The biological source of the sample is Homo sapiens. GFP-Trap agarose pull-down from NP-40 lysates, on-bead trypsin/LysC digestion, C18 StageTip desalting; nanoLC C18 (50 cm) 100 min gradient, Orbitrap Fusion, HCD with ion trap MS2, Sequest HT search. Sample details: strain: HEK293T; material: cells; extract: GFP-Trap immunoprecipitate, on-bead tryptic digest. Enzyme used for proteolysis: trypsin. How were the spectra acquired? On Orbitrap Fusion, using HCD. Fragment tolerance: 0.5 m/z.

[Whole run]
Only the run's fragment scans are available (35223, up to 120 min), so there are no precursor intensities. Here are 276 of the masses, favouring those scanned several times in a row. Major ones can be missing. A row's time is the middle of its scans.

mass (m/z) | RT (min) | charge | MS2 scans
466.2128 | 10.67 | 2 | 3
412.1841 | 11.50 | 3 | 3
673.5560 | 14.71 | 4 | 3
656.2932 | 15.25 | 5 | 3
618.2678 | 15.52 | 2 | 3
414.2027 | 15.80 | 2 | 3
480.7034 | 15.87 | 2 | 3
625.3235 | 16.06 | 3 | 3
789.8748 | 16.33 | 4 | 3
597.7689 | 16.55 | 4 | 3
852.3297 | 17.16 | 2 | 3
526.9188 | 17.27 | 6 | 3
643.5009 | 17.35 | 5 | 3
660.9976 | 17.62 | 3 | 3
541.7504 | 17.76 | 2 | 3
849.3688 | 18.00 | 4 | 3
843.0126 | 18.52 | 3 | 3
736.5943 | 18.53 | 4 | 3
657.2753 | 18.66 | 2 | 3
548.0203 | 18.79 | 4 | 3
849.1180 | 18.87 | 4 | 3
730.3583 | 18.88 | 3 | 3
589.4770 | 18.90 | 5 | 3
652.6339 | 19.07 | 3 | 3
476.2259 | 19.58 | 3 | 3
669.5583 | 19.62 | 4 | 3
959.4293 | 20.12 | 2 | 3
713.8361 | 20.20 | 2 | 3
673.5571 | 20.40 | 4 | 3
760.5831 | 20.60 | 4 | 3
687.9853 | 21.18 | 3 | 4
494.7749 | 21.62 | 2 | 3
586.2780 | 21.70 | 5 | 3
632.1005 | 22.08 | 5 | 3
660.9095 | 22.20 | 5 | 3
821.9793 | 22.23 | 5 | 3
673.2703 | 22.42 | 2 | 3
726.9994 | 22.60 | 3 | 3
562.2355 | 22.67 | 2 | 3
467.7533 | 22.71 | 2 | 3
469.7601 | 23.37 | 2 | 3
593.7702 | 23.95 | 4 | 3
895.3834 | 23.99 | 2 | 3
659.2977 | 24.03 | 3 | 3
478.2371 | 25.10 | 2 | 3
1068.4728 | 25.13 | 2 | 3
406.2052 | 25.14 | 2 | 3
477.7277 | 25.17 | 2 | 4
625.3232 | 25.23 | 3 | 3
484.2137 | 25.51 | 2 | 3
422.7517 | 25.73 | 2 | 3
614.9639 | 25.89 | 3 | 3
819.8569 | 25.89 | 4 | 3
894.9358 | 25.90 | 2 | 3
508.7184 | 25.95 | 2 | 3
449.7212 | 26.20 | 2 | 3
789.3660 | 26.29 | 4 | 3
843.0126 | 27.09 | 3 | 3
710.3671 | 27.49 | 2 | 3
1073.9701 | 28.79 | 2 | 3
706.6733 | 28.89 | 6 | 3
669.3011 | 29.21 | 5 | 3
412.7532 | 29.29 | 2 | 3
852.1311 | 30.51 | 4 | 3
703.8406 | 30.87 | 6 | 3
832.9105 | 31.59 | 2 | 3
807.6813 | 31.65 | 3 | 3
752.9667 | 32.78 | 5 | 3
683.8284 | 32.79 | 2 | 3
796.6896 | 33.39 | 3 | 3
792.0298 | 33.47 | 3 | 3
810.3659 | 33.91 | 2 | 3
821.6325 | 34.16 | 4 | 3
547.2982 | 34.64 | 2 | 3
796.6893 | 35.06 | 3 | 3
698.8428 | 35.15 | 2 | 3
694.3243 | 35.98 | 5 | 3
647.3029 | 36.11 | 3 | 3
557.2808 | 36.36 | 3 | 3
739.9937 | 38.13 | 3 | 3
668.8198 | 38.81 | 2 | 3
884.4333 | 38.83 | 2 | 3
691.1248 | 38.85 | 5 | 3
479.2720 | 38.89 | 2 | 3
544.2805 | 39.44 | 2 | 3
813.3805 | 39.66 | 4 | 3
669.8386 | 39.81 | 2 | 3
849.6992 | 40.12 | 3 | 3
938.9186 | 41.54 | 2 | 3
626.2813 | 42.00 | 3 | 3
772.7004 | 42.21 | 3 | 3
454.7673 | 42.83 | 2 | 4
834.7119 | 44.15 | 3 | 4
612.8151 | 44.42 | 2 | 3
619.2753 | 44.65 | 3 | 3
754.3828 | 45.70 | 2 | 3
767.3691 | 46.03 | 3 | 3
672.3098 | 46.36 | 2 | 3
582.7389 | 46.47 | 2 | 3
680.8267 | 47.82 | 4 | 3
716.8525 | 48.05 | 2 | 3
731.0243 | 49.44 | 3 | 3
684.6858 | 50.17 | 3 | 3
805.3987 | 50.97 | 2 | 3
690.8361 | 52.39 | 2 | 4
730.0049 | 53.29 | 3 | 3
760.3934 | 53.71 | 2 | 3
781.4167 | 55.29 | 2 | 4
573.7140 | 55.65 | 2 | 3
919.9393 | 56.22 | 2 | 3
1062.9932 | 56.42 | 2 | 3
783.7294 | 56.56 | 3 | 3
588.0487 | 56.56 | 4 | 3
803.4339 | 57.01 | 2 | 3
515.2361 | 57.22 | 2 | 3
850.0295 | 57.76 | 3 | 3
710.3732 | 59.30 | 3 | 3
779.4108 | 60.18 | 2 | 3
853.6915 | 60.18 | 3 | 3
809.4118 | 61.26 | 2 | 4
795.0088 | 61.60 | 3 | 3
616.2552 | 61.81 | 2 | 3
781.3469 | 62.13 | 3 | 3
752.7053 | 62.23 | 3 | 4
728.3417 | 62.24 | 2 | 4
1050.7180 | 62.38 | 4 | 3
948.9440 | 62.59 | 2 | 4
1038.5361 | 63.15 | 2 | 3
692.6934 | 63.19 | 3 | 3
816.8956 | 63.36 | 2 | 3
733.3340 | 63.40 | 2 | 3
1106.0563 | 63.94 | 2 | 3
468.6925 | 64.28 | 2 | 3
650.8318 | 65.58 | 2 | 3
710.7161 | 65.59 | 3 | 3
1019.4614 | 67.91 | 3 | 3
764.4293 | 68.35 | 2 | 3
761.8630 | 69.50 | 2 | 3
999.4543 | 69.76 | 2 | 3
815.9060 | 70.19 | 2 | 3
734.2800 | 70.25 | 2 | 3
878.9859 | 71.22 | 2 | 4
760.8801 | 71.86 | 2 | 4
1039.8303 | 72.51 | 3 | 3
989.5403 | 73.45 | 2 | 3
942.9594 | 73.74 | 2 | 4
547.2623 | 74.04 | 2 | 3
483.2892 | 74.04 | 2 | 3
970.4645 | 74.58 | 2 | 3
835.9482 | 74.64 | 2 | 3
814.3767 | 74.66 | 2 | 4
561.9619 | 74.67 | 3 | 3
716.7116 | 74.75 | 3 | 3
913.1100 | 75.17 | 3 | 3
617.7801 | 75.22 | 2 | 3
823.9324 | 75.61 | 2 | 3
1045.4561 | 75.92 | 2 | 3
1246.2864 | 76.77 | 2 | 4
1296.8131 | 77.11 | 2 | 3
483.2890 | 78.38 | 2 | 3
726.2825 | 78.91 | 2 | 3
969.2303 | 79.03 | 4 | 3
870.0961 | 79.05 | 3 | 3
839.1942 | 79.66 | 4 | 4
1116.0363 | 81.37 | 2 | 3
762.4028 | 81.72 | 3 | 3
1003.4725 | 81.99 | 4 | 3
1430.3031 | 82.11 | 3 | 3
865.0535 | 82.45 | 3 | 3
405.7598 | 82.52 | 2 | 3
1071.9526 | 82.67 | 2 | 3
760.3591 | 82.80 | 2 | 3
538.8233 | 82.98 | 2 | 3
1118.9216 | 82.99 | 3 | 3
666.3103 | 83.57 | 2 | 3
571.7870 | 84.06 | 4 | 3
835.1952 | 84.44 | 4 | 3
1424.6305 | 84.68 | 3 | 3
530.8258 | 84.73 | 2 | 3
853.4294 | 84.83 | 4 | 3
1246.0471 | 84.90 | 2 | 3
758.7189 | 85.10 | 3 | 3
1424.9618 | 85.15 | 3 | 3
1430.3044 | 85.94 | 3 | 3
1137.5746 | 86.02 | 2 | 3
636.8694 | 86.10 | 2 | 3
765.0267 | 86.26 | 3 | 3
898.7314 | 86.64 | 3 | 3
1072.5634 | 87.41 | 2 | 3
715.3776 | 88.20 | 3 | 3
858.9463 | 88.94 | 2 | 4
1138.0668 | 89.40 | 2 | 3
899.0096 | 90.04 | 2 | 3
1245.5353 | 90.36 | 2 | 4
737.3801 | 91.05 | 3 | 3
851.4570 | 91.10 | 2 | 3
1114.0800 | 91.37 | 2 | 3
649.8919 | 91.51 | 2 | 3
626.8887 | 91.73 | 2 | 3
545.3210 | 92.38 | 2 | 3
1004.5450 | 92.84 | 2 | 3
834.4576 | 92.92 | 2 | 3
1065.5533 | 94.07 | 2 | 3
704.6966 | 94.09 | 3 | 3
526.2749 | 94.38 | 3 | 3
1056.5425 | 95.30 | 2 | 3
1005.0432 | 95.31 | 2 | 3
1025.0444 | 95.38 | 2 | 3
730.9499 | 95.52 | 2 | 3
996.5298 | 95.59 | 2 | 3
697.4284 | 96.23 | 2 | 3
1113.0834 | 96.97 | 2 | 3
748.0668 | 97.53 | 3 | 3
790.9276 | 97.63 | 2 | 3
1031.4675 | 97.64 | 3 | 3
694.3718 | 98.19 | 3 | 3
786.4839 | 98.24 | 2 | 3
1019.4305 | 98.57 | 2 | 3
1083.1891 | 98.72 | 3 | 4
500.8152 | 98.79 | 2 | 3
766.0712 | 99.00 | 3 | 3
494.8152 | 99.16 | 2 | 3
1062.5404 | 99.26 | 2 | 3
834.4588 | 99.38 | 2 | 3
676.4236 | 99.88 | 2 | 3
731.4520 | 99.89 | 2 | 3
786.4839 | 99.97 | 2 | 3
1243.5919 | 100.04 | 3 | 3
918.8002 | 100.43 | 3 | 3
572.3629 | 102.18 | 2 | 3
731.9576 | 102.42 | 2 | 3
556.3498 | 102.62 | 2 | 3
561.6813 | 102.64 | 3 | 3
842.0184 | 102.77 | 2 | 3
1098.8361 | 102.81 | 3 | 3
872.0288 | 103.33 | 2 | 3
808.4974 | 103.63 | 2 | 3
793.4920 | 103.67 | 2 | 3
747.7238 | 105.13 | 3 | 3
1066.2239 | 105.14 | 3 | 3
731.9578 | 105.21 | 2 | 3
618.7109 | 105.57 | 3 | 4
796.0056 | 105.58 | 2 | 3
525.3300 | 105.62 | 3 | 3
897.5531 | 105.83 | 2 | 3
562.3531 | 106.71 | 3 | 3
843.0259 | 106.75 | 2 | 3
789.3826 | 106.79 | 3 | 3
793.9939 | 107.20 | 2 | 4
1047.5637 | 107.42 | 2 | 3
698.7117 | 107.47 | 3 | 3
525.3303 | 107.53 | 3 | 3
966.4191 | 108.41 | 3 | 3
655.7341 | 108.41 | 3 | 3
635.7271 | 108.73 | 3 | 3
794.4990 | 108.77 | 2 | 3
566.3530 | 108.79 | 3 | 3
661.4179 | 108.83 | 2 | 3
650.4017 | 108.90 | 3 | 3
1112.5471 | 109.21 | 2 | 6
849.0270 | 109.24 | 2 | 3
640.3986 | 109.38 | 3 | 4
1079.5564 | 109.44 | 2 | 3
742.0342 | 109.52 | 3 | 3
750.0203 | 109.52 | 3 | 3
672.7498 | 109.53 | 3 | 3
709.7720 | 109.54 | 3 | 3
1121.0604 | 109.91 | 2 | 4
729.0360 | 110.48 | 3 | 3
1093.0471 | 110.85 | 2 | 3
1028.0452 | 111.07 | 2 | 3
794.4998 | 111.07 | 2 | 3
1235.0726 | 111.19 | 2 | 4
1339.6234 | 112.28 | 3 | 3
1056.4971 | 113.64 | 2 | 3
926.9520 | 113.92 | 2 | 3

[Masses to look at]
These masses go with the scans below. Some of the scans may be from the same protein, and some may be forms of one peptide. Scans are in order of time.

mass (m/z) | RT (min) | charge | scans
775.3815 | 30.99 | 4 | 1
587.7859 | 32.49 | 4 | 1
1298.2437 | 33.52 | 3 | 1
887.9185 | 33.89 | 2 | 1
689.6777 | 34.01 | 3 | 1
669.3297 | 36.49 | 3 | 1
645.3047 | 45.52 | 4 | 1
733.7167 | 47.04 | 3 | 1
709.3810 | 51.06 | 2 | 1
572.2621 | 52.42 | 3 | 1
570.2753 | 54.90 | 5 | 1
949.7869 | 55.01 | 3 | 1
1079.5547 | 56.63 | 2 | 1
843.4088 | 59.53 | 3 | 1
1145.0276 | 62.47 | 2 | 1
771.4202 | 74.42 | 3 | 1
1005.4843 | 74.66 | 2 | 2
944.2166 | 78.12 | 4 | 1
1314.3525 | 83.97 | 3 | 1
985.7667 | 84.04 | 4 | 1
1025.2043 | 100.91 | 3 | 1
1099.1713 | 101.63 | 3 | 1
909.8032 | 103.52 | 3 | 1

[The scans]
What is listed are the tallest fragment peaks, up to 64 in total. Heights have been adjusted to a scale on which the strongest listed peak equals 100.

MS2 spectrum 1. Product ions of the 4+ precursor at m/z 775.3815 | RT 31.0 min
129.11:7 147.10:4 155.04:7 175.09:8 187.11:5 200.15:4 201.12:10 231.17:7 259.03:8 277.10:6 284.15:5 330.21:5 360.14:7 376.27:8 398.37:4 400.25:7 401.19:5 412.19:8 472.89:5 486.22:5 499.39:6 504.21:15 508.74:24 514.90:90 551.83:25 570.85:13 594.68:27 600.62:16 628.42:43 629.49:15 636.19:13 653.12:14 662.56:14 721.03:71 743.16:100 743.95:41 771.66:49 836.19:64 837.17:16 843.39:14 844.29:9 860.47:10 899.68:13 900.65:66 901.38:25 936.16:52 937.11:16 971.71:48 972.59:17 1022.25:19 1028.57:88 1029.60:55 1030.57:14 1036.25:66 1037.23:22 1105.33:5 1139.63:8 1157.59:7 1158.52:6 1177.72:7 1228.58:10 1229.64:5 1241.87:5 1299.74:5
Ion assignments: 147.10 y1 +K | 376.27 y3 +TQ | 504.21 y4 +Q | 1028.57 y9 | 1157.59 y10 +E | 1228.58 y11 +A | 1299.74 y12 +A | 570.85 b10²⁺ | 628.42 b11²⁺ +D | 721.03 b13²⁺ +GQ | 771.66 b14²⁺ +T | 836.19 b15²⁺ +E | 900.65 b16²⁺ +E | 936.16 b17²⁺ +A | 971.71 b18²⁺ +A | 1036.25 b19²⁺ +E | 1177.72 b22²⁺ +PGE | 1241.87 b23²⁺ +Q | 486.22 y4-H2O | 1139.63 y10-H2O | 398.37 a3 | 514.90 b14³⁺ or y9²⁺ | 1029.60 y9 13C | 1229.64 y11 13C
Sequence: RIRLEDGQTADGQTEEAAEPGEQLQTQK
How sure: firm, 99%
Runners-up: -

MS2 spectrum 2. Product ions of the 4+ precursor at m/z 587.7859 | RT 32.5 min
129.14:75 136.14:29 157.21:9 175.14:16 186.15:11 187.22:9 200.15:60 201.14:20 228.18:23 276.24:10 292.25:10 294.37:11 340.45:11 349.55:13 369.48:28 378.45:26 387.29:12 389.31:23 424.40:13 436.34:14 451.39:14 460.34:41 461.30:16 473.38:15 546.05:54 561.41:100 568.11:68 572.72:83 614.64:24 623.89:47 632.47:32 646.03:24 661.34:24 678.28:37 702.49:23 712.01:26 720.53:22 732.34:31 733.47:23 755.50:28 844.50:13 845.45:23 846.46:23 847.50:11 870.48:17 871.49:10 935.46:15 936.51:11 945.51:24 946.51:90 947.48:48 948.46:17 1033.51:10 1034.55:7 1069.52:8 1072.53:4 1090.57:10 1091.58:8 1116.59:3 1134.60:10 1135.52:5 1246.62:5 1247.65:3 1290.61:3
Ion assignments: 175.14 y1 +R | 387.29 y6²⁺ | 572.72 y9²⁺ +KEI | 1246.62 y10 +C | 623.89 y10²⁺ | 200.15 b3²⁺ +WVL | 157.21 y1-H2O | 1072.53 y18-H2O²⁺ | 294.37 y5²⁺ or b5²⁺ | 1247.65 y10 13C
Sequence: WVLGMIWSECKEIWEEGPR
How sure: firm, 98%
Runners-up: -

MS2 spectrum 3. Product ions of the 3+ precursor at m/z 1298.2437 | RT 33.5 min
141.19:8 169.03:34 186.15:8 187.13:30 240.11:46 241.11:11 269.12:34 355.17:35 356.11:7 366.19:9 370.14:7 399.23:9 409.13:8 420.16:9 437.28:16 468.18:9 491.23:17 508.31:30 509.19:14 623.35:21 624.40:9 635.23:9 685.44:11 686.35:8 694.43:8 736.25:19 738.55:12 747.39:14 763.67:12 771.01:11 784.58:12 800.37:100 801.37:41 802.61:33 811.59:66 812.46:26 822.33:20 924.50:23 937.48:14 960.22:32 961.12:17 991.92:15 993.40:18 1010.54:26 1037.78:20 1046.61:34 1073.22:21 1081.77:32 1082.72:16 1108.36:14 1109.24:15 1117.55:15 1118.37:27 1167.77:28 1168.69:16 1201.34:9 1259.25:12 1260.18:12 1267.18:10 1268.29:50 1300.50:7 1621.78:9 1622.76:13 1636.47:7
Ion assignments: 187.13 y2 +AP | 355.17 y4 +PA | 623.35 y7 +PGN | 186.15 b4²⁺ | 685.44 b7 +NAE | 800.37 b8 +D | 747.39 b14²⁺ | 1621.78 b15 +Q | 811.59 b15²⁺ | 924.50 b17²⁺ +PE | 960.22 b18²⁺ +A | 1010.54 b19²⁺ +T | 1081.77 b21²⁺ +AA | 1167.77 b23²⁺ +AT | 1268.29 b25²⁺ +SN | 169.03 y2-H2O | 240.11 y3-H2O | 508.31 y6-H2O | 822.33 y9-NH3 | 468.18 b5-NH3 | 1118.37 b11-NH3 | 1259.25 b25-H2O²⁺ | 1108.36 b22-H2O²⁺ or b22-NH3²⁺ | 356.11 y4 13C | 509.19 y6-H2O 13C | 624.40 y7 13C | 801.37 b8 13C
Sequence: KNAGNAEDPHTETQQPEATAAATSNPSSM[Oxidation]TDTPGNPAAP
How sure: good, 90%
Runners-up: -

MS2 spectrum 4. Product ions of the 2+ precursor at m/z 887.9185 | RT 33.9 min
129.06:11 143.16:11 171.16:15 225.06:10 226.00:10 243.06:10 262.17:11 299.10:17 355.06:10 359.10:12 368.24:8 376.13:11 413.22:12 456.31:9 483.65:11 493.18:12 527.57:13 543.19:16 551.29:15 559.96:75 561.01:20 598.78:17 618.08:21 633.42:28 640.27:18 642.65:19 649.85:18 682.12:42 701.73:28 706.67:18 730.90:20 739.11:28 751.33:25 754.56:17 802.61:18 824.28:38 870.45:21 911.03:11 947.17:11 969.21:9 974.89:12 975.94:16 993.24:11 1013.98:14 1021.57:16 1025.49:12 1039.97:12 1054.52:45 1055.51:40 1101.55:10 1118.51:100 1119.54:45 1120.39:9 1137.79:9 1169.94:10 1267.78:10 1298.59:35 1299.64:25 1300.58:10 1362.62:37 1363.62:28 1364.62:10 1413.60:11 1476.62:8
Ion assignments: 262.17 y2 +SR | 376.13 y3 +N | 618.08 y5 +QN | 1021.57 y8 +QQM[Oxidation] | 1118.51 y9 +P | 559.96 y9²⁺ | 633.42 y10²⁺ +F | 1362.62 y11 +P | 682.12 y11²⁺ | 1476.62 y12 +N | 739.11 y12²⁺ | 171.16 b2 +GL | 299.10 b3 +Q | 413.22 b4 +N | 754.56 b7 +PFP | 359.10 y3-NH3 | 1101.55 y9-NH3 | 493.18 b5-NH3 | 640.27 b6-NH3 | 143.16 a2 | 1119.54 y9 13C | 1363.62 y11 13C
Sequence: GLQNPFPQQM[Oxidation]QNNSR
How sure: firm, 99%
Runners-up: -

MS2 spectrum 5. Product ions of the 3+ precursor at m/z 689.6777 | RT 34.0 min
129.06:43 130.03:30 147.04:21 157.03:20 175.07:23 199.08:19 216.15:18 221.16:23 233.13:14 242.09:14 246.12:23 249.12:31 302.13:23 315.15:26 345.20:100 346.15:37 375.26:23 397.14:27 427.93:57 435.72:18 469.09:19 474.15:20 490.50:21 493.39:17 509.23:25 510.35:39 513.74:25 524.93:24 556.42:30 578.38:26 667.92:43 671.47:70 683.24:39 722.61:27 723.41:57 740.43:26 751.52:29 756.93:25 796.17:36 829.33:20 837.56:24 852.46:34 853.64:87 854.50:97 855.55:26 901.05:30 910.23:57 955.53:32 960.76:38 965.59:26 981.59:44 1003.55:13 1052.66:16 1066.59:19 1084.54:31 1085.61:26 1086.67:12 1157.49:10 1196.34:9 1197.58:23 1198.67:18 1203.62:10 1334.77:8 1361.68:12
Ion assignments: 147.04 y1 +K | 345.20 y3 +PT | 854.50 y8 | 427.93 y8²⁺ | 955.53 y9 +T | 1084.54 y10 +E | 1197.58 y11 +I | 1334.77 y12 +H | 667.92 y12²⁺ | 796.17 y14²⁺ +QQ | 853.64 y15²⁺ +D | 910.23 y16²⁺ +L | 960.76 y17²⁺ +T | 249.12 b2 +M[Oxidation]T | 435.72 b7²⁺ | 129.06 y1-H2O | 740.43 y7-NH3 | 1066.59 y10-H2O | 221.16 a2 | 855.55 y8 13C | 1085.61 y10 13C | 1198.67 y11 13C
Sequence: M[Oxidation]TLDQQHIETPGQNIPTK
How sure: firm, 99%
Runners-up: -

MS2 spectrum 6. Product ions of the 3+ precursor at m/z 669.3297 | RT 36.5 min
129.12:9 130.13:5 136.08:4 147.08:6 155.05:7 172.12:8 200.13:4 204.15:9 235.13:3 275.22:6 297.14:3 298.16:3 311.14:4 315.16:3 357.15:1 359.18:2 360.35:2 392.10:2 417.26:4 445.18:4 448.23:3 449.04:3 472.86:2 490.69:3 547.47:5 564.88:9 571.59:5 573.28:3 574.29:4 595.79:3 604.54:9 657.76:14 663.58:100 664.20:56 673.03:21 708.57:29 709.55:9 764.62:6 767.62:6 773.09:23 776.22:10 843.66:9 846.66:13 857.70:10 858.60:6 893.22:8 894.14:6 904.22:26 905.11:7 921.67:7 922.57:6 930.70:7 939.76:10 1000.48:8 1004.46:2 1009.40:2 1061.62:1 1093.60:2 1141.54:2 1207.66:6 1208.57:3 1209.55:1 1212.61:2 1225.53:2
Ion assignments: 147.08 y1 +K | 204.15 y2 +G | 275.22 y3 +A | 490.69 y9²⁺ | 1093.60 y10 +I | 547.47 y10²⁺ | 1207.66 y11 +N | 604.54 y11²⁺ | 673.03 y12²⁺ +H | 708.57 y13²⁺ +A | 773.09 y14²⁺ +E | 846.66 y15²⁺ +F | 564.88 y15³⁺ | 904.22 y16²⁺ +D | 939.76 y17²⁺ +A | 200.13 b2 +QA | 315.16 b3 +D | 129.12 y1-H2O | 297.14 b3-H2O | 298.16 b3-NH3 | 445.18 b4-NH3 | 573.28 b5-H2O | 574.29 b5-NH3 | 857.70 b15-H2O²⁺ | 893.22 b16-H2O²⁺ | 172.12 a2 | 776.22 b14-H2O²⁺ or b14-NH3²⁺ | 663.58 prec-H2O³⁺ | 136.08 imm Y | 1208.57 y11 13C
Sequence: QADFEAHNILRESGYAGK
How sure: firm, 99%
Runners-up: -

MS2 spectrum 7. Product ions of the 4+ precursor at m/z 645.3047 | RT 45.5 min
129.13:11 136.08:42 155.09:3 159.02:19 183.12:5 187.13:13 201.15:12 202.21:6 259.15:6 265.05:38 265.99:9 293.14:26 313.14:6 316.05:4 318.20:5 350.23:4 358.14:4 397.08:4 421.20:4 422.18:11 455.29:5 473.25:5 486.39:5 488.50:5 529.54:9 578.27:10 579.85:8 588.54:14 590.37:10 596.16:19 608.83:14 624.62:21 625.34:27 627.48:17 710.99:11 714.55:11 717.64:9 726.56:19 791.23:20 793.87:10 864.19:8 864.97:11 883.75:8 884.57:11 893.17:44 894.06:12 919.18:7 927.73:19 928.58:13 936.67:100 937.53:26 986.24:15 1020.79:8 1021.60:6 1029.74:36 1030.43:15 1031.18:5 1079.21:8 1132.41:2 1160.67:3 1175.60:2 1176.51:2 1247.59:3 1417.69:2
Ion assignments: 318.20 y3 +NGK | 455.29 y4 +H | 1175.60 y10 | 588.54 y10²⁺ | 726.56 y12²⁺ +EF | 791.23 y13²⁺ +E | 893.17 y15²⁺ +GF | 936.67 y16²⁺ +S | 986.24 y17²⁺ +V | 1029.74 y18²⁺ +S | 1079.21 y19²⁺ +V | 293.14 b2 +YE | 422.18 b3 +E | 884.57 b15²⁺ | 129.13 y1-H2O | 187.13 y2-NH3 | 265.05 a2 | 136.08 imm Y
Sequence: YEEVSVSGFEEFHRAVEQHNGK
How sure: firm, 99%
Runners-up: -

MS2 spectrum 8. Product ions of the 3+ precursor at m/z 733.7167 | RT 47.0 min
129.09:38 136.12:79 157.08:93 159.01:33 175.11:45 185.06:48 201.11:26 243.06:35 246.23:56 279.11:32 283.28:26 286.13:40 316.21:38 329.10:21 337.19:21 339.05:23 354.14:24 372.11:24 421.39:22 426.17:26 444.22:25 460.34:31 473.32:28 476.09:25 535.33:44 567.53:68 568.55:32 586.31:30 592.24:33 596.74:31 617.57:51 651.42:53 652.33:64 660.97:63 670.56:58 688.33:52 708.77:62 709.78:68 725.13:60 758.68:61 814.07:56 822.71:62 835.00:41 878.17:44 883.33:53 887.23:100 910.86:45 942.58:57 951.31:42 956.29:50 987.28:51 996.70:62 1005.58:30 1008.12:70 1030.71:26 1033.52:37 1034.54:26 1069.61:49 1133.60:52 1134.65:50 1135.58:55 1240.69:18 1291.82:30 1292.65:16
Ion assignments: 883.33 y7 | 996.70 y8 +I | 1133.60 y9 +H | 567.53 y9²⁺ | 652.33 y11²⁺ +AV | 708.77 y12²⁺ +I | 473.32 y12³⁺ | 758.68 y13²⁺ +V | 822.71 y14²⁺ +Q | 887.23 y15²⁺ +E | 951.31 y16²⁺ +Q | 1008.12 y17²⁺ +N | 185.06 b2 +AL | 129.09 y1-H2O | 157.08 a2
Sequence: ALNQEQVIAVHIDNGFM[Oxidation]RK
How sure: firm, 99%
Runners-up: -

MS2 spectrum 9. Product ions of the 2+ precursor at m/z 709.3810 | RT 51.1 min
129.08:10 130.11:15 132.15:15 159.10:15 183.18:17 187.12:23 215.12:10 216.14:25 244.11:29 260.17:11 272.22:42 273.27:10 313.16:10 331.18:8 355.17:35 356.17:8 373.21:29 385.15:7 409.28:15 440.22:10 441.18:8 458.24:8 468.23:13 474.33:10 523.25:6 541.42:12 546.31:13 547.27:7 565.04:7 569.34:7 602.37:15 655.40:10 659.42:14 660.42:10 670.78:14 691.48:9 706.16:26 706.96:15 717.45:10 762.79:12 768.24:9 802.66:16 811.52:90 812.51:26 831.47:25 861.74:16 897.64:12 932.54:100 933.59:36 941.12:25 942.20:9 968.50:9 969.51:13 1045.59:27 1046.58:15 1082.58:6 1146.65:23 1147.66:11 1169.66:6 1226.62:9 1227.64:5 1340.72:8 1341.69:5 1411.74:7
Ion assignments: 260.17 y2 +LK | 474.33 y4 +TI | 602.37 y6 +GA | 717.45 y7 +D | 831.47 y8 +N | 932.54 y9 +T | 1045.59 y10 +I | 523.25 y10²⁺ | 1146.65 y11 +T | 272.22 b3 +GDV | 129.08 y1-H2O | 130.11 y1-NH3 | 565.04 y11-H2O²⁺ | 355.17 b4-H2O | 468.23 b5-H2O | 569.34 b6-H2O | 244.11 a3 | 458.24 a5 | 373.21 b4 or y3 | 356.17 b4-H2O 13C | 933.59 y9 13C | 1046.58 y10 13C | 1147.66 y11 13C
Sequence: GDVTITNDGATILK
How sure: firm, 99%
Runners-up: -

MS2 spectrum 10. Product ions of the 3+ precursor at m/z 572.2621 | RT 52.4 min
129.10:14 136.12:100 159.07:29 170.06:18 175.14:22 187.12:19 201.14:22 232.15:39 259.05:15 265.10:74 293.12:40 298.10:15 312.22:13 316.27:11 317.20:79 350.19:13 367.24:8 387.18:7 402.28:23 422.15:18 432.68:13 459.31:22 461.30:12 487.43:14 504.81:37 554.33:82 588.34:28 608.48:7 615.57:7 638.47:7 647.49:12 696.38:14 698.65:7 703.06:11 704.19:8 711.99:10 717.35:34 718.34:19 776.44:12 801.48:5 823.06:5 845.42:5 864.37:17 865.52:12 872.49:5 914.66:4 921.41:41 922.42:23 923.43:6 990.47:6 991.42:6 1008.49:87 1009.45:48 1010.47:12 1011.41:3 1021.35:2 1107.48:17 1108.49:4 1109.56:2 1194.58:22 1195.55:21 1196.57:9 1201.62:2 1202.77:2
Relative to scan 7, this peptide measures about 863.43 Da lighter. Shared peaks include that scan's b2 and b3. Moved by the same mass, divided by the ion's charge: that scan's y10 to 312.22 (y2 here), y15²⁺ to 461.30 (y7²⁺ here), y16²⁺ to 504.81 (y8²⁺ here), y17²⁺ to 554.33 (y9²⁺ here), y19²⁺ to 647.49 (y11²⁺ here).
Ion assignments: 175.14 y1 +R | 312.22 y2 +H | 459.31 y3 +F | 588.34 y4 +E | 717.35 y5 +E | 864.37 y6 +F | 432.68 y6²⁺ | 921.41 y7 +G | 461.30 y7²⁺ | 1008.49 y8 +S | 504.81 y8²⁺ | 1107.48 y9 +V | 554.33 y9²⁺ | 1194.58 y10 +S | 647.49 y11²⁺ +V | 711.99 y12²⁺ +E | 776.44 y13²⁺ +E | 293.12 b2 +YE | 422.15 b3 +E | 990.47 y8-H2O | 638.47 y11-H2O²⁺ | 265.10 a2 | 136.12 imm Y | 718.34 y5 13C | 922.42 y7 13C | 1009.45 y8 13C | 1108.49 y9 13C | 1195.55 y10 13C
Sequence: YEEVSVSGFEEFHR
How sure: firm, 99%
Runners-up: -

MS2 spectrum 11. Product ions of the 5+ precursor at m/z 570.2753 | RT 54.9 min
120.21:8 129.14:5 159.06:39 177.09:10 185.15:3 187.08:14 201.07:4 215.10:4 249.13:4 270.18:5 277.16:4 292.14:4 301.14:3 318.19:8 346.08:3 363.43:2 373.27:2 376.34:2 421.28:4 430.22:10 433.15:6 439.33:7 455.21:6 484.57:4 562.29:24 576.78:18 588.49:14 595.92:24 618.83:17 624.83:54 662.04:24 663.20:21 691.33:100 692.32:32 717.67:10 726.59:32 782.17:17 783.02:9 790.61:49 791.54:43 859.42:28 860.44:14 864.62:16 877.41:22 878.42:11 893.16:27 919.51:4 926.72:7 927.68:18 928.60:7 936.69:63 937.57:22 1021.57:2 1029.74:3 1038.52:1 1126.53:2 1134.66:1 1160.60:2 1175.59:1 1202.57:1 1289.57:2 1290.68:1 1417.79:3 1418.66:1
Compared with scan 7, the neutral mass is about 269.15 Da heavier. Recurring here: scan 7's y3, y4, y10, y10²⁺, y12²⁺, y15²⁺, y16²⁺ and y18²⁺. Moved by the same mass: that scan's b2 to 562.29 (b4 here), b3 to 691.33 (b5 here).
Ion assignments: 318.19 y3 +NGK | 455.21 y4 +H | 292.14 y5²⁺ +Q | 1038.52 y9 | 1175.59 y10 +H | 588.49 y10²⁺ | 662.04 y11²⁺ +F | 726.59 y12²⁺ +E | 864.62 y14²⁺ +FE | 576.78 y14³⁺ | 893.16 y15²⁺ +G | 595.92 y15³⁺ | 936.69 y16²⁺ +S | 624.83 y16³⁺ | 1029.74 y18²⁺ +SV | 1289.57 y22²⁺ | 270.18 b2 +[Acetyl]-AR | 433.15 b3 +Y | 562.29 b4 +E | 691.33 b5 +E | 877.41 b7 +VS | 439.33 b7²⁺ | 129.14 y1-H2O | 187.08 y2-NH3 | 301.14 y3-NH3 | 717.67 y12-H2O²⁺ | 782.17 y13-H2O²⁺ | 927.68 y16-H2O²⁺ | 618.83 y16-H2O³⁺ | 859.42 b7-H2O | 790.61 b6 or y13²⁺ | 120.21 imm F | 692.32 b5 13C | 860.44 b7-H2O 13C | 878.42 b7 13C
Sequence: [Acetyl]-ARYEEVSVSGFEEFHRAVEQHNGK
How sure: firm, 99%
Runners-up: -

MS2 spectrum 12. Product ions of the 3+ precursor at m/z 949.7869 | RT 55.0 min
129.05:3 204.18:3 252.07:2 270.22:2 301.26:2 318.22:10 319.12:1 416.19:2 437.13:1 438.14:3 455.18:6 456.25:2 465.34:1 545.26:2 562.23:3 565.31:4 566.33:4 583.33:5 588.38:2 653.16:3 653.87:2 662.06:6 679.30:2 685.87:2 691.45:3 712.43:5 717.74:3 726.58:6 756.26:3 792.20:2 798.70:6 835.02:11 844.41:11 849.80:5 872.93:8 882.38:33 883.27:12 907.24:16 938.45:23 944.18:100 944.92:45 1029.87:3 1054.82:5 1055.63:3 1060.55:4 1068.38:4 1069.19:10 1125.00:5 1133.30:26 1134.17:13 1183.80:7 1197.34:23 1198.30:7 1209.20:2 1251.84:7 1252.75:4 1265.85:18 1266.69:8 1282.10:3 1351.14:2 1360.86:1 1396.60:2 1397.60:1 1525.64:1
Same neutral mass as scan 11, in a different charge state and at about the same time. Shared peaks include that scan's b2, b4, b5, y3, y4, y11²⁺ and y12²⁺.
Ion assignments: 204.18 y2 +GK | 318.22 y3 +N | 455.18 y4 +H | 583.33 y5 +Q | 712.43 y6 +E | 882.38 y8 +AV | 662.06 y11²⁺ +FHR | 726.58 y12²⁺ +E | 270.22 b2 +[Acetyl]-AR | 562.23 b4 +YE | 691.45 b5 +E | 1396.60 b12 | 1525.64 b13 +E | 1068.38 b18²⁺ | 1133.30 b19²⁺ +E | 1197.34 b20²⁺ +Q | 1265.85 b21²⁺ +H | 844.41 b21³⁺ | 1351.14 b23²⁺ +NG | 129.05 y1-H2O | 438.14 y4-NH3 | 565.31 y5-H2O | 566.33 y5-NH3 | 545.26 b4-NH3 | 944.18 prec-H2O³⁺ | 456.25 y4 13C | 883.27 y8 13C | 1397.60 b12 13C
Sequence: [Acetyl]-ARYEEVSVSGFEEFHRAVEQHNGK
How sure: firm, 99%
Runners-up: -

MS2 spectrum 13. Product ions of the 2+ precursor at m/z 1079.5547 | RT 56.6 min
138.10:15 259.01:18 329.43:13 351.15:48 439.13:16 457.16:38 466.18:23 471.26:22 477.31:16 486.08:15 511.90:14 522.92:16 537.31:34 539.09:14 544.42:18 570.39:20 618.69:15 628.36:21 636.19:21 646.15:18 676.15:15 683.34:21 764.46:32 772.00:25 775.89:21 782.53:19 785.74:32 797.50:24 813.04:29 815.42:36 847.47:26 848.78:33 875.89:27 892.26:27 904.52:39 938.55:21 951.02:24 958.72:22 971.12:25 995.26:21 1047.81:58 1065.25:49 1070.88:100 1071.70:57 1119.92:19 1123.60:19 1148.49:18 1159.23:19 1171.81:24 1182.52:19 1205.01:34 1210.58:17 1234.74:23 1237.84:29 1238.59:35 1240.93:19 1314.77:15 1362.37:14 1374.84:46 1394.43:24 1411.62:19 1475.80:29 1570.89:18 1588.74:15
Ion assignments: 351.15 y3 +GFK | 466.18 y4 +D | 537.31 y5 +A | 636.19 y6 +V | 764.46 y7 +K | 1065.25 y10 +SVD | 1237.84 y12 +GD | 1374.84 y13 +H | 1475.80 y14 +T | 1588.74 y15 +L | 259.01 b2 +EE | 457.16 b4 +VV | 570.39 b5 +L | 683.34 b6 +L | 904.52 b17²⁺ | 1570.89 y15-H2O | 439.13 b4-H2O | 1070.88 prec-H2O²⁺
Sequence: EEVVLLTHGDSVDKVADGFK
How sure: firm, 99%
Runners-up: -

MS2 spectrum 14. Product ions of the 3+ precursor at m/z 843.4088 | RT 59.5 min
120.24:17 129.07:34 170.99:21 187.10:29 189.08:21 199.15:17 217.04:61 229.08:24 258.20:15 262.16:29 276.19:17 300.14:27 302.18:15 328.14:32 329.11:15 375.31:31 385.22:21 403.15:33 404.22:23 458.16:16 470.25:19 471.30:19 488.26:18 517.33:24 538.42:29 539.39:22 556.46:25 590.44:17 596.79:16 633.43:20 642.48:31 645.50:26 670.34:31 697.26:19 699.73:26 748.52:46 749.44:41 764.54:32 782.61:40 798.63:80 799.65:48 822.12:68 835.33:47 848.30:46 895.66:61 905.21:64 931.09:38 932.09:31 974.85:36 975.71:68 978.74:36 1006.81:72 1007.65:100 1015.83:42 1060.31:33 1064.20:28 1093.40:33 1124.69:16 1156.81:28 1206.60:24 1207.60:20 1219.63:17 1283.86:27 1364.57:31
Ion assignments: 262.16 y2 +SR | 375.31 y3 +I | 538.42 y4 +Y | 748.52 y6 +PI | 835.33 y7 +S | 1206.60 y10 +EQN | 798.63 y14²⁺ | 848.30 y15²⁺ +V | 905.21 y16²⁺ +N | 978.74 y17²⁺ +F | 1006.81 y18²⁺ +G | 1156.81 y21²⁺ +EGL | 217.04 b2 +TD | 403.15 b4 +EG | 633.43 y5-H2O | 199.15 b2-H2O | 328.14 b3-H2O | 385.22 b4-H2O | 189.08 a2 | 488.26 a5 | 120.24 imm F | 1207.60 y10 13C
Sequence: TDEGLGFNVM[Oxidation]GGKEQNSPIYISR
How sure: firm, 99%
Runners-up: -

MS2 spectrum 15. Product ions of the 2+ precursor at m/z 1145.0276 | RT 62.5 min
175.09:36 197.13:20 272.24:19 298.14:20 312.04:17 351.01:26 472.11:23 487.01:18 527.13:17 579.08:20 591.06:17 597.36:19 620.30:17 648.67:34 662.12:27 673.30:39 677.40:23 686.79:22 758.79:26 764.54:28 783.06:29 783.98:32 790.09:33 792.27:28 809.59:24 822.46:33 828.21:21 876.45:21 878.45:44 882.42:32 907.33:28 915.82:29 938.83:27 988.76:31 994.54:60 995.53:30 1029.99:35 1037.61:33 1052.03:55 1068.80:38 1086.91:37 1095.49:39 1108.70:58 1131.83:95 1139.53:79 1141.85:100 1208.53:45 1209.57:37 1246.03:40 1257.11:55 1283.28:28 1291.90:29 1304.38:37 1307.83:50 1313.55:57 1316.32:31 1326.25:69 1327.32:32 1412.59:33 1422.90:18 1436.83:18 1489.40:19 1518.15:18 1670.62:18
Ion assignments: 792.27 y7 | 907.33 y8 +D | 994.54 y9 +S | 1307.83 y12 +SLL | 1436.83 y13 +E | 175.09 y1 or a2 | 995.53 y9 13C
Sequence: TTATVDTYESLLSDSNSNQSR
How sure: good, 90%
Runners-up: -

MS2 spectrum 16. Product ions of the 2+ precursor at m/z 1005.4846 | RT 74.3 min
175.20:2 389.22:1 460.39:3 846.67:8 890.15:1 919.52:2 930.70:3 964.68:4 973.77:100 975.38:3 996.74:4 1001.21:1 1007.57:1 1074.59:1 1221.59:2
Ion assignments: 175.20 y1 +R | 389.22 y3 +TI | 846.67 y16²⁺ | 1221.59 y11-NH3 | 996.74 prec-H2O²⁺
Sequence: [Acetyl]-M[Oxidation]EGPLSVFGDRSTGETIR
How sure: tentative, 60%
Runners-up: -

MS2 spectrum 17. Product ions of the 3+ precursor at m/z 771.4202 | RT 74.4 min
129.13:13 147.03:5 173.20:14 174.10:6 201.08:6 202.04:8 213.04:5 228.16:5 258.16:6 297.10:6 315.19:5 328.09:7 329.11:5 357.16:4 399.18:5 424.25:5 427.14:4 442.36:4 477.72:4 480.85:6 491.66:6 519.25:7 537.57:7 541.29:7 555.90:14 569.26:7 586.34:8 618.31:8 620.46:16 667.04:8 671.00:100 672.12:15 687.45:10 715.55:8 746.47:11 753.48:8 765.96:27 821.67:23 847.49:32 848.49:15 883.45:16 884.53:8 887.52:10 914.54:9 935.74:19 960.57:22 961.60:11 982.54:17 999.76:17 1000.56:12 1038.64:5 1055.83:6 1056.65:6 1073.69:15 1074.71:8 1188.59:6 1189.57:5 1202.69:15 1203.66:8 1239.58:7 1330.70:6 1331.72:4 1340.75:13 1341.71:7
Ion assignments: 147.03 y1 +K | 519.25 y4 +RSE | 618.31 y5 +V | 746.47 y6 +Q | 847.49 y7 +T | 424.25 y7²⁺ | 960.57 y8 +I | 480.85 y8²⁺ | 1073.69 y9 +L | 537.57 y9²⁺ | 1202.69 y10 +E | 1330.70 y11 +Q | 715.55 y12²⁺ +V | 821.67 y14²⁺ +PD | 935.74 y16²⁺ +DL | 999.76 y17²⁺ +K | 202.04 b2 +NS | 315.19 b3 +L | 883.45 b8 | 442.36 b8²⁺ | 982.54 b9 +V | 555.90 b10²⁺ +Q | 1239.58 b11 +E | 620.46 b11²⁺ | 129.13 y1-H2O | 258.16 y2-H2O | 297.10 b3-H2O | 541.29 b5-NH3 | 848.49 y7 13C | 884.53 b8 13C | 961.60 y8 13C | 1074.71 y9 13C | 1203.66 y10 13C | 1331.72 y11 13C
Sequence: NSLKDLPDVQELITQVRSEK
How sure: firm, 99%
Runners-up: -

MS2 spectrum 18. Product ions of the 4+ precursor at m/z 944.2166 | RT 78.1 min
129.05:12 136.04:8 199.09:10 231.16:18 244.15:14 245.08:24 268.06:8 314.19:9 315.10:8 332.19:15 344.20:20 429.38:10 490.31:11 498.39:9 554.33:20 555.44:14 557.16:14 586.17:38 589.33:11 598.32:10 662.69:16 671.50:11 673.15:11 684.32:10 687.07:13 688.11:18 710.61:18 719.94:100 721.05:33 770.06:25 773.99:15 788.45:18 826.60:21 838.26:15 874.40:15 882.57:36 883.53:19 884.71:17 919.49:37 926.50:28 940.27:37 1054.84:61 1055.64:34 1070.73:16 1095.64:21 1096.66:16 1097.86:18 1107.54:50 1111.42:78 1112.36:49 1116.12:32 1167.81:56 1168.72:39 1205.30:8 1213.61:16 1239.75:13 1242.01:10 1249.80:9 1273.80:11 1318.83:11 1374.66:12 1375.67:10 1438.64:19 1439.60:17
Ion assignments: 490.31 y4 | 1107.54 y9 | 554.33 y9²⁺ | 671.50 y11²⁺ +M[Oxidation]S | 1438.64 y12 +P | 719.94 y12²⁺ | 231.16 b2 +TE | 344.20 b3 +L | 1095.64 b10 | 940.27 b17²⁺ | 1054.84 b19²⁺ +DN | 1111.42 b20²⁺ +L | 1167.81 b21²⁺ +L | 244.15 y2-H2O | 245.08 y2-NH3 | 429.38 a4 | 1096.66 b10 13C | 1439.60 y12 13C
Sequence: TELISVSEVHPSRLQTTDNLLPM[Oxidation]SPEEFDEVSR at M+2
How sure: good, 85%
Runners-up: -

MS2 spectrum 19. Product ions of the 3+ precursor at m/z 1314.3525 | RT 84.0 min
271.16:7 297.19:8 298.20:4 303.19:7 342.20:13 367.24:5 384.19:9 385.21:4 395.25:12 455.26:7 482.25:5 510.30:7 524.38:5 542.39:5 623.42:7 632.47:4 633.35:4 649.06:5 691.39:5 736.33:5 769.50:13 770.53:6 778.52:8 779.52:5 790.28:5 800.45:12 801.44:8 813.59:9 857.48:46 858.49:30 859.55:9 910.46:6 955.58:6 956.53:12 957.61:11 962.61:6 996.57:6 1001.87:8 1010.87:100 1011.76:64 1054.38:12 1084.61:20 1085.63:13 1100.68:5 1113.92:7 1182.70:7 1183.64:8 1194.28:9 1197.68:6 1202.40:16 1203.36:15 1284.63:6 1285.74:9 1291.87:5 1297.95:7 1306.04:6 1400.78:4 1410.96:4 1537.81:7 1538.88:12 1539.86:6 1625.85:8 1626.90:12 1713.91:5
Ion assignments: 303.19 y2 +QR | 632.47 y5 +SLE | 800.45 y7 +PA | 857.48 y8 +G | 956.53 y9 +V | 1084.61 y11 +GA | 1197.68 y12 +L | 1284.63 y13 +S | 1625.85 y16 +PED | 813.59 y16²⁺ | 1010.87 y20²⁺ | 1054.38 y21²⁺ +S | 1202.40 y24²⁺ +PAQ | 271.16 b3 +AAQ | 342.20 b4 +A | 455.26 b5 +L | 542.39 b6 +S | 1182.70 b12 | 649.06 b14²⁺ +GG | 1537.81 b16 +LQ | 524.38 b6-H2O | 623.42 b7-H2O | 769.50 b8 or b16²⁺ | 801.44 y7 13C | 858.49 y8 13C | 1085.63 y11 13C
Sequence: AAQALSVQDKGLGGLQPAQSPPLSPEDSLGAVGPASLEQR at M+1
How sure: good, 85%
Runners-up: -

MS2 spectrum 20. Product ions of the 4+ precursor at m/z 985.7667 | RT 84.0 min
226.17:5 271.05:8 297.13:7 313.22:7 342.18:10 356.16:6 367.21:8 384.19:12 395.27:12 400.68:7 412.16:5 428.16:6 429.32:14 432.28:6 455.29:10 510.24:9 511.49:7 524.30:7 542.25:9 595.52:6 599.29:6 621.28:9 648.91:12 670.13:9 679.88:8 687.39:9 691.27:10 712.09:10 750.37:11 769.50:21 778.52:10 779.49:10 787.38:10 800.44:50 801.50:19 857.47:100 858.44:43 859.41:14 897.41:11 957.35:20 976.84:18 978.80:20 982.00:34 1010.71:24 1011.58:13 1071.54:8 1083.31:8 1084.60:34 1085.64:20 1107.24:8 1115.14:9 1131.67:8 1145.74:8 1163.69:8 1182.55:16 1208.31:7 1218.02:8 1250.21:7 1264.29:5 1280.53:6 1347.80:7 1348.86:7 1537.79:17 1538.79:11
Ion assignments: 432.28 y3 +EQR | 800.44 y7 | 400.68 y7²⁺ | 857.47 y8 +G | 429.32 y8²⁺ | 1084.60 y11 +GAV | 599.29 y12²⁺ +L | 1010.71 y20²⁺ | 271.05 b3 +AAQ | 342.18 b4 +A | 455.29 b5 +L | 542.25 b6 +S | 1182.55 b12 | 648.91 b14²⁺ +GG | 1537.79 b16 +LQ | 524.30 b6-H2O | 769.50 b8 or b16²⁺ | 801.50 y7 13C | 858.44 y8 13C | 1085.64 y11 13C | 1538.79 b16 13C
Sequence: AAQALSVQDKGLGGLQPAQSPPLSPEDSLGAVGPASLEQR
How sure: good, 90%
Runners-up: -

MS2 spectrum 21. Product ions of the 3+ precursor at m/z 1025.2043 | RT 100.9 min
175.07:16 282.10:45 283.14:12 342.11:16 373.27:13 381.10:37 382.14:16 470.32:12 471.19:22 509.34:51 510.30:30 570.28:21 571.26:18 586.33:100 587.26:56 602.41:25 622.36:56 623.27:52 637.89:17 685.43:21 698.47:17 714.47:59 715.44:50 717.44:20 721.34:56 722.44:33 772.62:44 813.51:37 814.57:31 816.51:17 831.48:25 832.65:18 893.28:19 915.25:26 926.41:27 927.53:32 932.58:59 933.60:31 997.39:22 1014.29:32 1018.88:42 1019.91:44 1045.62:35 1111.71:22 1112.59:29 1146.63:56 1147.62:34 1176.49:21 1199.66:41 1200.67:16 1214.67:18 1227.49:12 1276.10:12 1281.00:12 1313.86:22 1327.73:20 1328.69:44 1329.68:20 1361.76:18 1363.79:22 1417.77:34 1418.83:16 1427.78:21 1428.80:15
Compared with scan 9, the neutral mass is about 1655.84 Da heavier. The peaks in common include that scan's y6, y7, y8, y9, y10 and y11.
Ion assignments: 373.27 y3 +ILK | 602.41 y6 +GAT | 717.44 y7 +D | 831.48 y8 +N | 932.58 y9 +T | 1045.62 y10 +I | 1146.63 y11 +T | 1417.77 y14 +GDV | 175.07 b2 +SS | 1214.67 b12 | 1313.86 b13 +V | 772.62 b15²⁺ +DD | 915.25 b18²⁺ +IGD | 570.28 a7 | 933.60 y9 13C | 1147.62 y11 13C | 1418.83 y14 13C
Sequence: SSLGPVGLDKM[Oxidation]LVDDIGDVTITNDGATILK
How sure: good, 90%
Runners-up: -

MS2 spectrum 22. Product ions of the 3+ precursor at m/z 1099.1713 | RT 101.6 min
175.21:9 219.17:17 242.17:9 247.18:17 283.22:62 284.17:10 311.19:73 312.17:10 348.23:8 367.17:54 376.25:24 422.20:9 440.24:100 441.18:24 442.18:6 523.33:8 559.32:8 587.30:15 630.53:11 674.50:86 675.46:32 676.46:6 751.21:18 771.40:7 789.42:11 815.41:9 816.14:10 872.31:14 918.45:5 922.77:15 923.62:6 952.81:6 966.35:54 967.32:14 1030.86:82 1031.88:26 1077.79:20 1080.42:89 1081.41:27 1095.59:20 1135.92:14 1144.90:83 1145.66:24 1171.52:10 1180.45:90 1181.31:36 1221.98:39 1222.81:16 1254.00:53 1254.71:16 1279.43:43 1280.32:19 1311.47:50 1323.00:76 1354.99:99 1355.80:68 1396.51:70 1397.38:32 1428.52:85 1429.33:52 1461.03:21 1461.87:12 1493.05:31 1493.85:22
Ion assignments: 966.35 y8 | 1428.52 y24²⁺ | 952.81 y24³⁺ | 1493.05 y25²⁺ +E | 311.19 b2 +M[Oxidation]Y | 440.24 b3 +E | 1354.99 b22²⁺ | 242.17 y2-H2O | 422.20 b3-H2O | 283.22 a2 | 441.18 b3 13C
Sequence: M[Oxidation]YEQQRDNLAQQSFN[Deamidated]MEQANYTIQSLK
How sure: speculative, 10%
Runners-up: M[Oxidation]YEQQRDNLAQQSFNMEQ[Deamidated]ANYTIQSLK - speculative, 5%; M[Oxidation]YEQQRDNLAQQ[Deamidated]SFNMEQANYTIQSLK - speculative, 5%; M[Oxidation]YEQQRDNLAQ[Deamidated]QSFNMEQANYTIQSLK - speculative, 5%

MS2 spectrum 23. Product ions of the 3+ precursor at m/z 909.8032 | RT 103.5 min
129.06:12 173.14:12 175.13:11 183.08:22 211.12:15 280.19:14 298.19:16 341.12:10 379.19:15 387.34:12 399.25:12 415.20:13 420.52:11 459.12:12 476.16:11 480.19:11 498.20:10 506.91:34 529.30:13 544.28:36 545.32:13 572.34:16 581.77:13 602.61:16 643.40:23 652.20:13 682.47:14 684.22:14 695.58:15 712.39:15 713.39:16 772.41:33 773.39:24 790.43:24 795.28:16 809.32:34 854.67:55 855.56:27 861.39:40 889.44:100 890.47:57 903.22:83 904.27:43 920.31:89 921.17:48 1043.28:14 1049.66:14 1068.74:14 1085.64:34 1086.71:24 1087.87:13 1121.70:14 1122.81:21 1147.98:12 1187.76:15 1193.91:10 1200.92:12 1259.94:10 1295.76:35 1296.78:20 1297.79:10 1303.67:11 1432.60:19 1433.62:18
Ion assignments: 175.13 y1 +R | 173.14 y3²⁺ +GL | 572.34 y5 +LN | 643.40 y6 +A | 772.41 y7 +E | 1085.64 y10 +SLL | 1295.76 y12 +PI | 713.39 y13²⁺ +E | 920.31 y17²⁺ | 790.43 b7 | 889.44 b8 +V | 1303.67 b12 | 652.20 b12²⁺ | 1432.60 b13 +E | 1043.28 b19²⁺ | 129.06 a1 | 861.39 a8 | 890.47 b8 13C | 1086.71 y10 13C | 1296.78 y12 13C | 1433.62 b13 13C
Sequence: RETNSDSVPPGYEPISLLEALNGLR
How sure: firm, 99%
Runners-up: -

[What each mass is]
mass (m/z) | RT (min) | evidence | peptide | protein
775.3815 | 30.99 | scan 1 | RIRLEDGQTADGQTEEAAEPGEQLQTQK | DUS3L
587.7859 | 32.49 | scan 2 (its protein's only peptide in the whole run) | WVLGMIWSECKEIWEEGPR | TRPC7 (rests on one peptide)
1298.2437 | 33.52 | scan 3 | KNAGNAEDPHTETQQPEATAAATSNPSSM[Oxidation]TDTPGNPAAP | BAG3
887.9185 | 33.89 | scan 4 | GLQNPFPQQM[Oxidation]QNNSR | BUB1B
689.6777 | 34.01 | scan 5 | M[Oxidation]TLDQQHIETPGQNIPTK | QSER1
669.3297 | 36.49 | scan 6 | QADFEAHNILRESGYAGK | GMPS
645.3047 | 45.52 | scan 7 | YEEVSVSGFEEFHRAVEQHNGK | TXNDC17
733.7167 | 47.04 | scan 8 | ALNQEQVIAVHIDNGFM[Oxidation]RK | GMPS
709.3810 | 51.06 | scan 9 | GDVTITNDGATILK | TCP1 (or a close relative)
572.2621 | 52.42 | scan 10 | YEEVSVSGFEEFHR | TXNDC17
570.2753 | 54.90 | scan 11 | [Acetyl]-ARYEEVSVSGFEEFHRAVEQHNGK | TXNDC17
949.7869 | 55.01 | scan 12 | [Acetyl]-ARYEEVSVSGFEEFHRAVEQHNGK | TXNDC17
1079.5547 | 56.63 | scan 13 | EEVVLLTHGDSVDKVADGFK | GMPS
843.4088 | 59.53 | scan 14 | TDEGLGFNVM[Oxidation]GGKEQNSPIYISR | LIN7A
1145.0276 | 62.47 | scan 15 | TTATVDTYESLLSDSNSNQSR | DENND4C
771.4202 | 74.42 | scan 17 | NSLKDLPDVQELITQVRSEK | SRP68
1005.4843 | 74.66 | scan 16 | [Acetyl]-M[Oxidation]EGPLSVFGDRSTGETIR (uncertain) | TCP1, if the peptide is right
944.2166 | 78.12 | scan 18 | TELISVSEVHPSRLQTTDNLLPM[Oxidation]SPEEFDEVSR at M+2 | STAT1
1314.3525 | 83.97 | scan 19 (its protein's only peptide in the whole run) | AAQALSVQDKGLGGLQPAQSPPLSPEDSLGAVGPASLEQR at M+1 | SLC19A1 (rests on one peptide)
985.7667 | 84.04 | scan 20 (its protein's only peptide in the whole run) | AAQALSVQDKGLGGLQPAQSPPLSPEDSLGAVGPASLEQR | SLC19A1 (rests on one peptide)
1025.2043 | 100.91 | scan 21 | SSLGPVGLDKM[Oxidation]LVDDIGDVTITNDGATILK | TCP1
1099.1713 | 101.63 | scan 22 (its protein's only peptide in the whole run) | M[Oxidation]YEQQRDNLAQQSFN[Deamidated]MEQANYTIQSLK (only a guess) | CHMP5, if the peptide is right (rests on one peptide)
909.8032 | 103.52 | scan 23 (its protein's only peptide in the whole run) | RETNSDSVPPGYEPISLLEALNGLR | MGRN1 (rests on one peptide)

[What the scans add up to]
- Scans 6, 8 and 13: 3 peptides of GMP synthase [glutamine-hydrolyzing] (GMPS, P49915). These scans cover residues 146-165, 259-277 and 590-607 of its 693 residues.
- Scans 7, 10, 11 and 12: 3 peptides of Thioredoxin domain-containing protein 17 (TXNDC17, Q9BRA2). These scans cover residues 2-25 of its 123 residues.
- Scans 9 and 21: 2 peptides of T-complex protein 1 subunit alpha (TCP1, P17987). These scans cover residues 34-63 of its 556 residues. 1 of the peptides could also come from a close relative. Scan 16 may belong here too.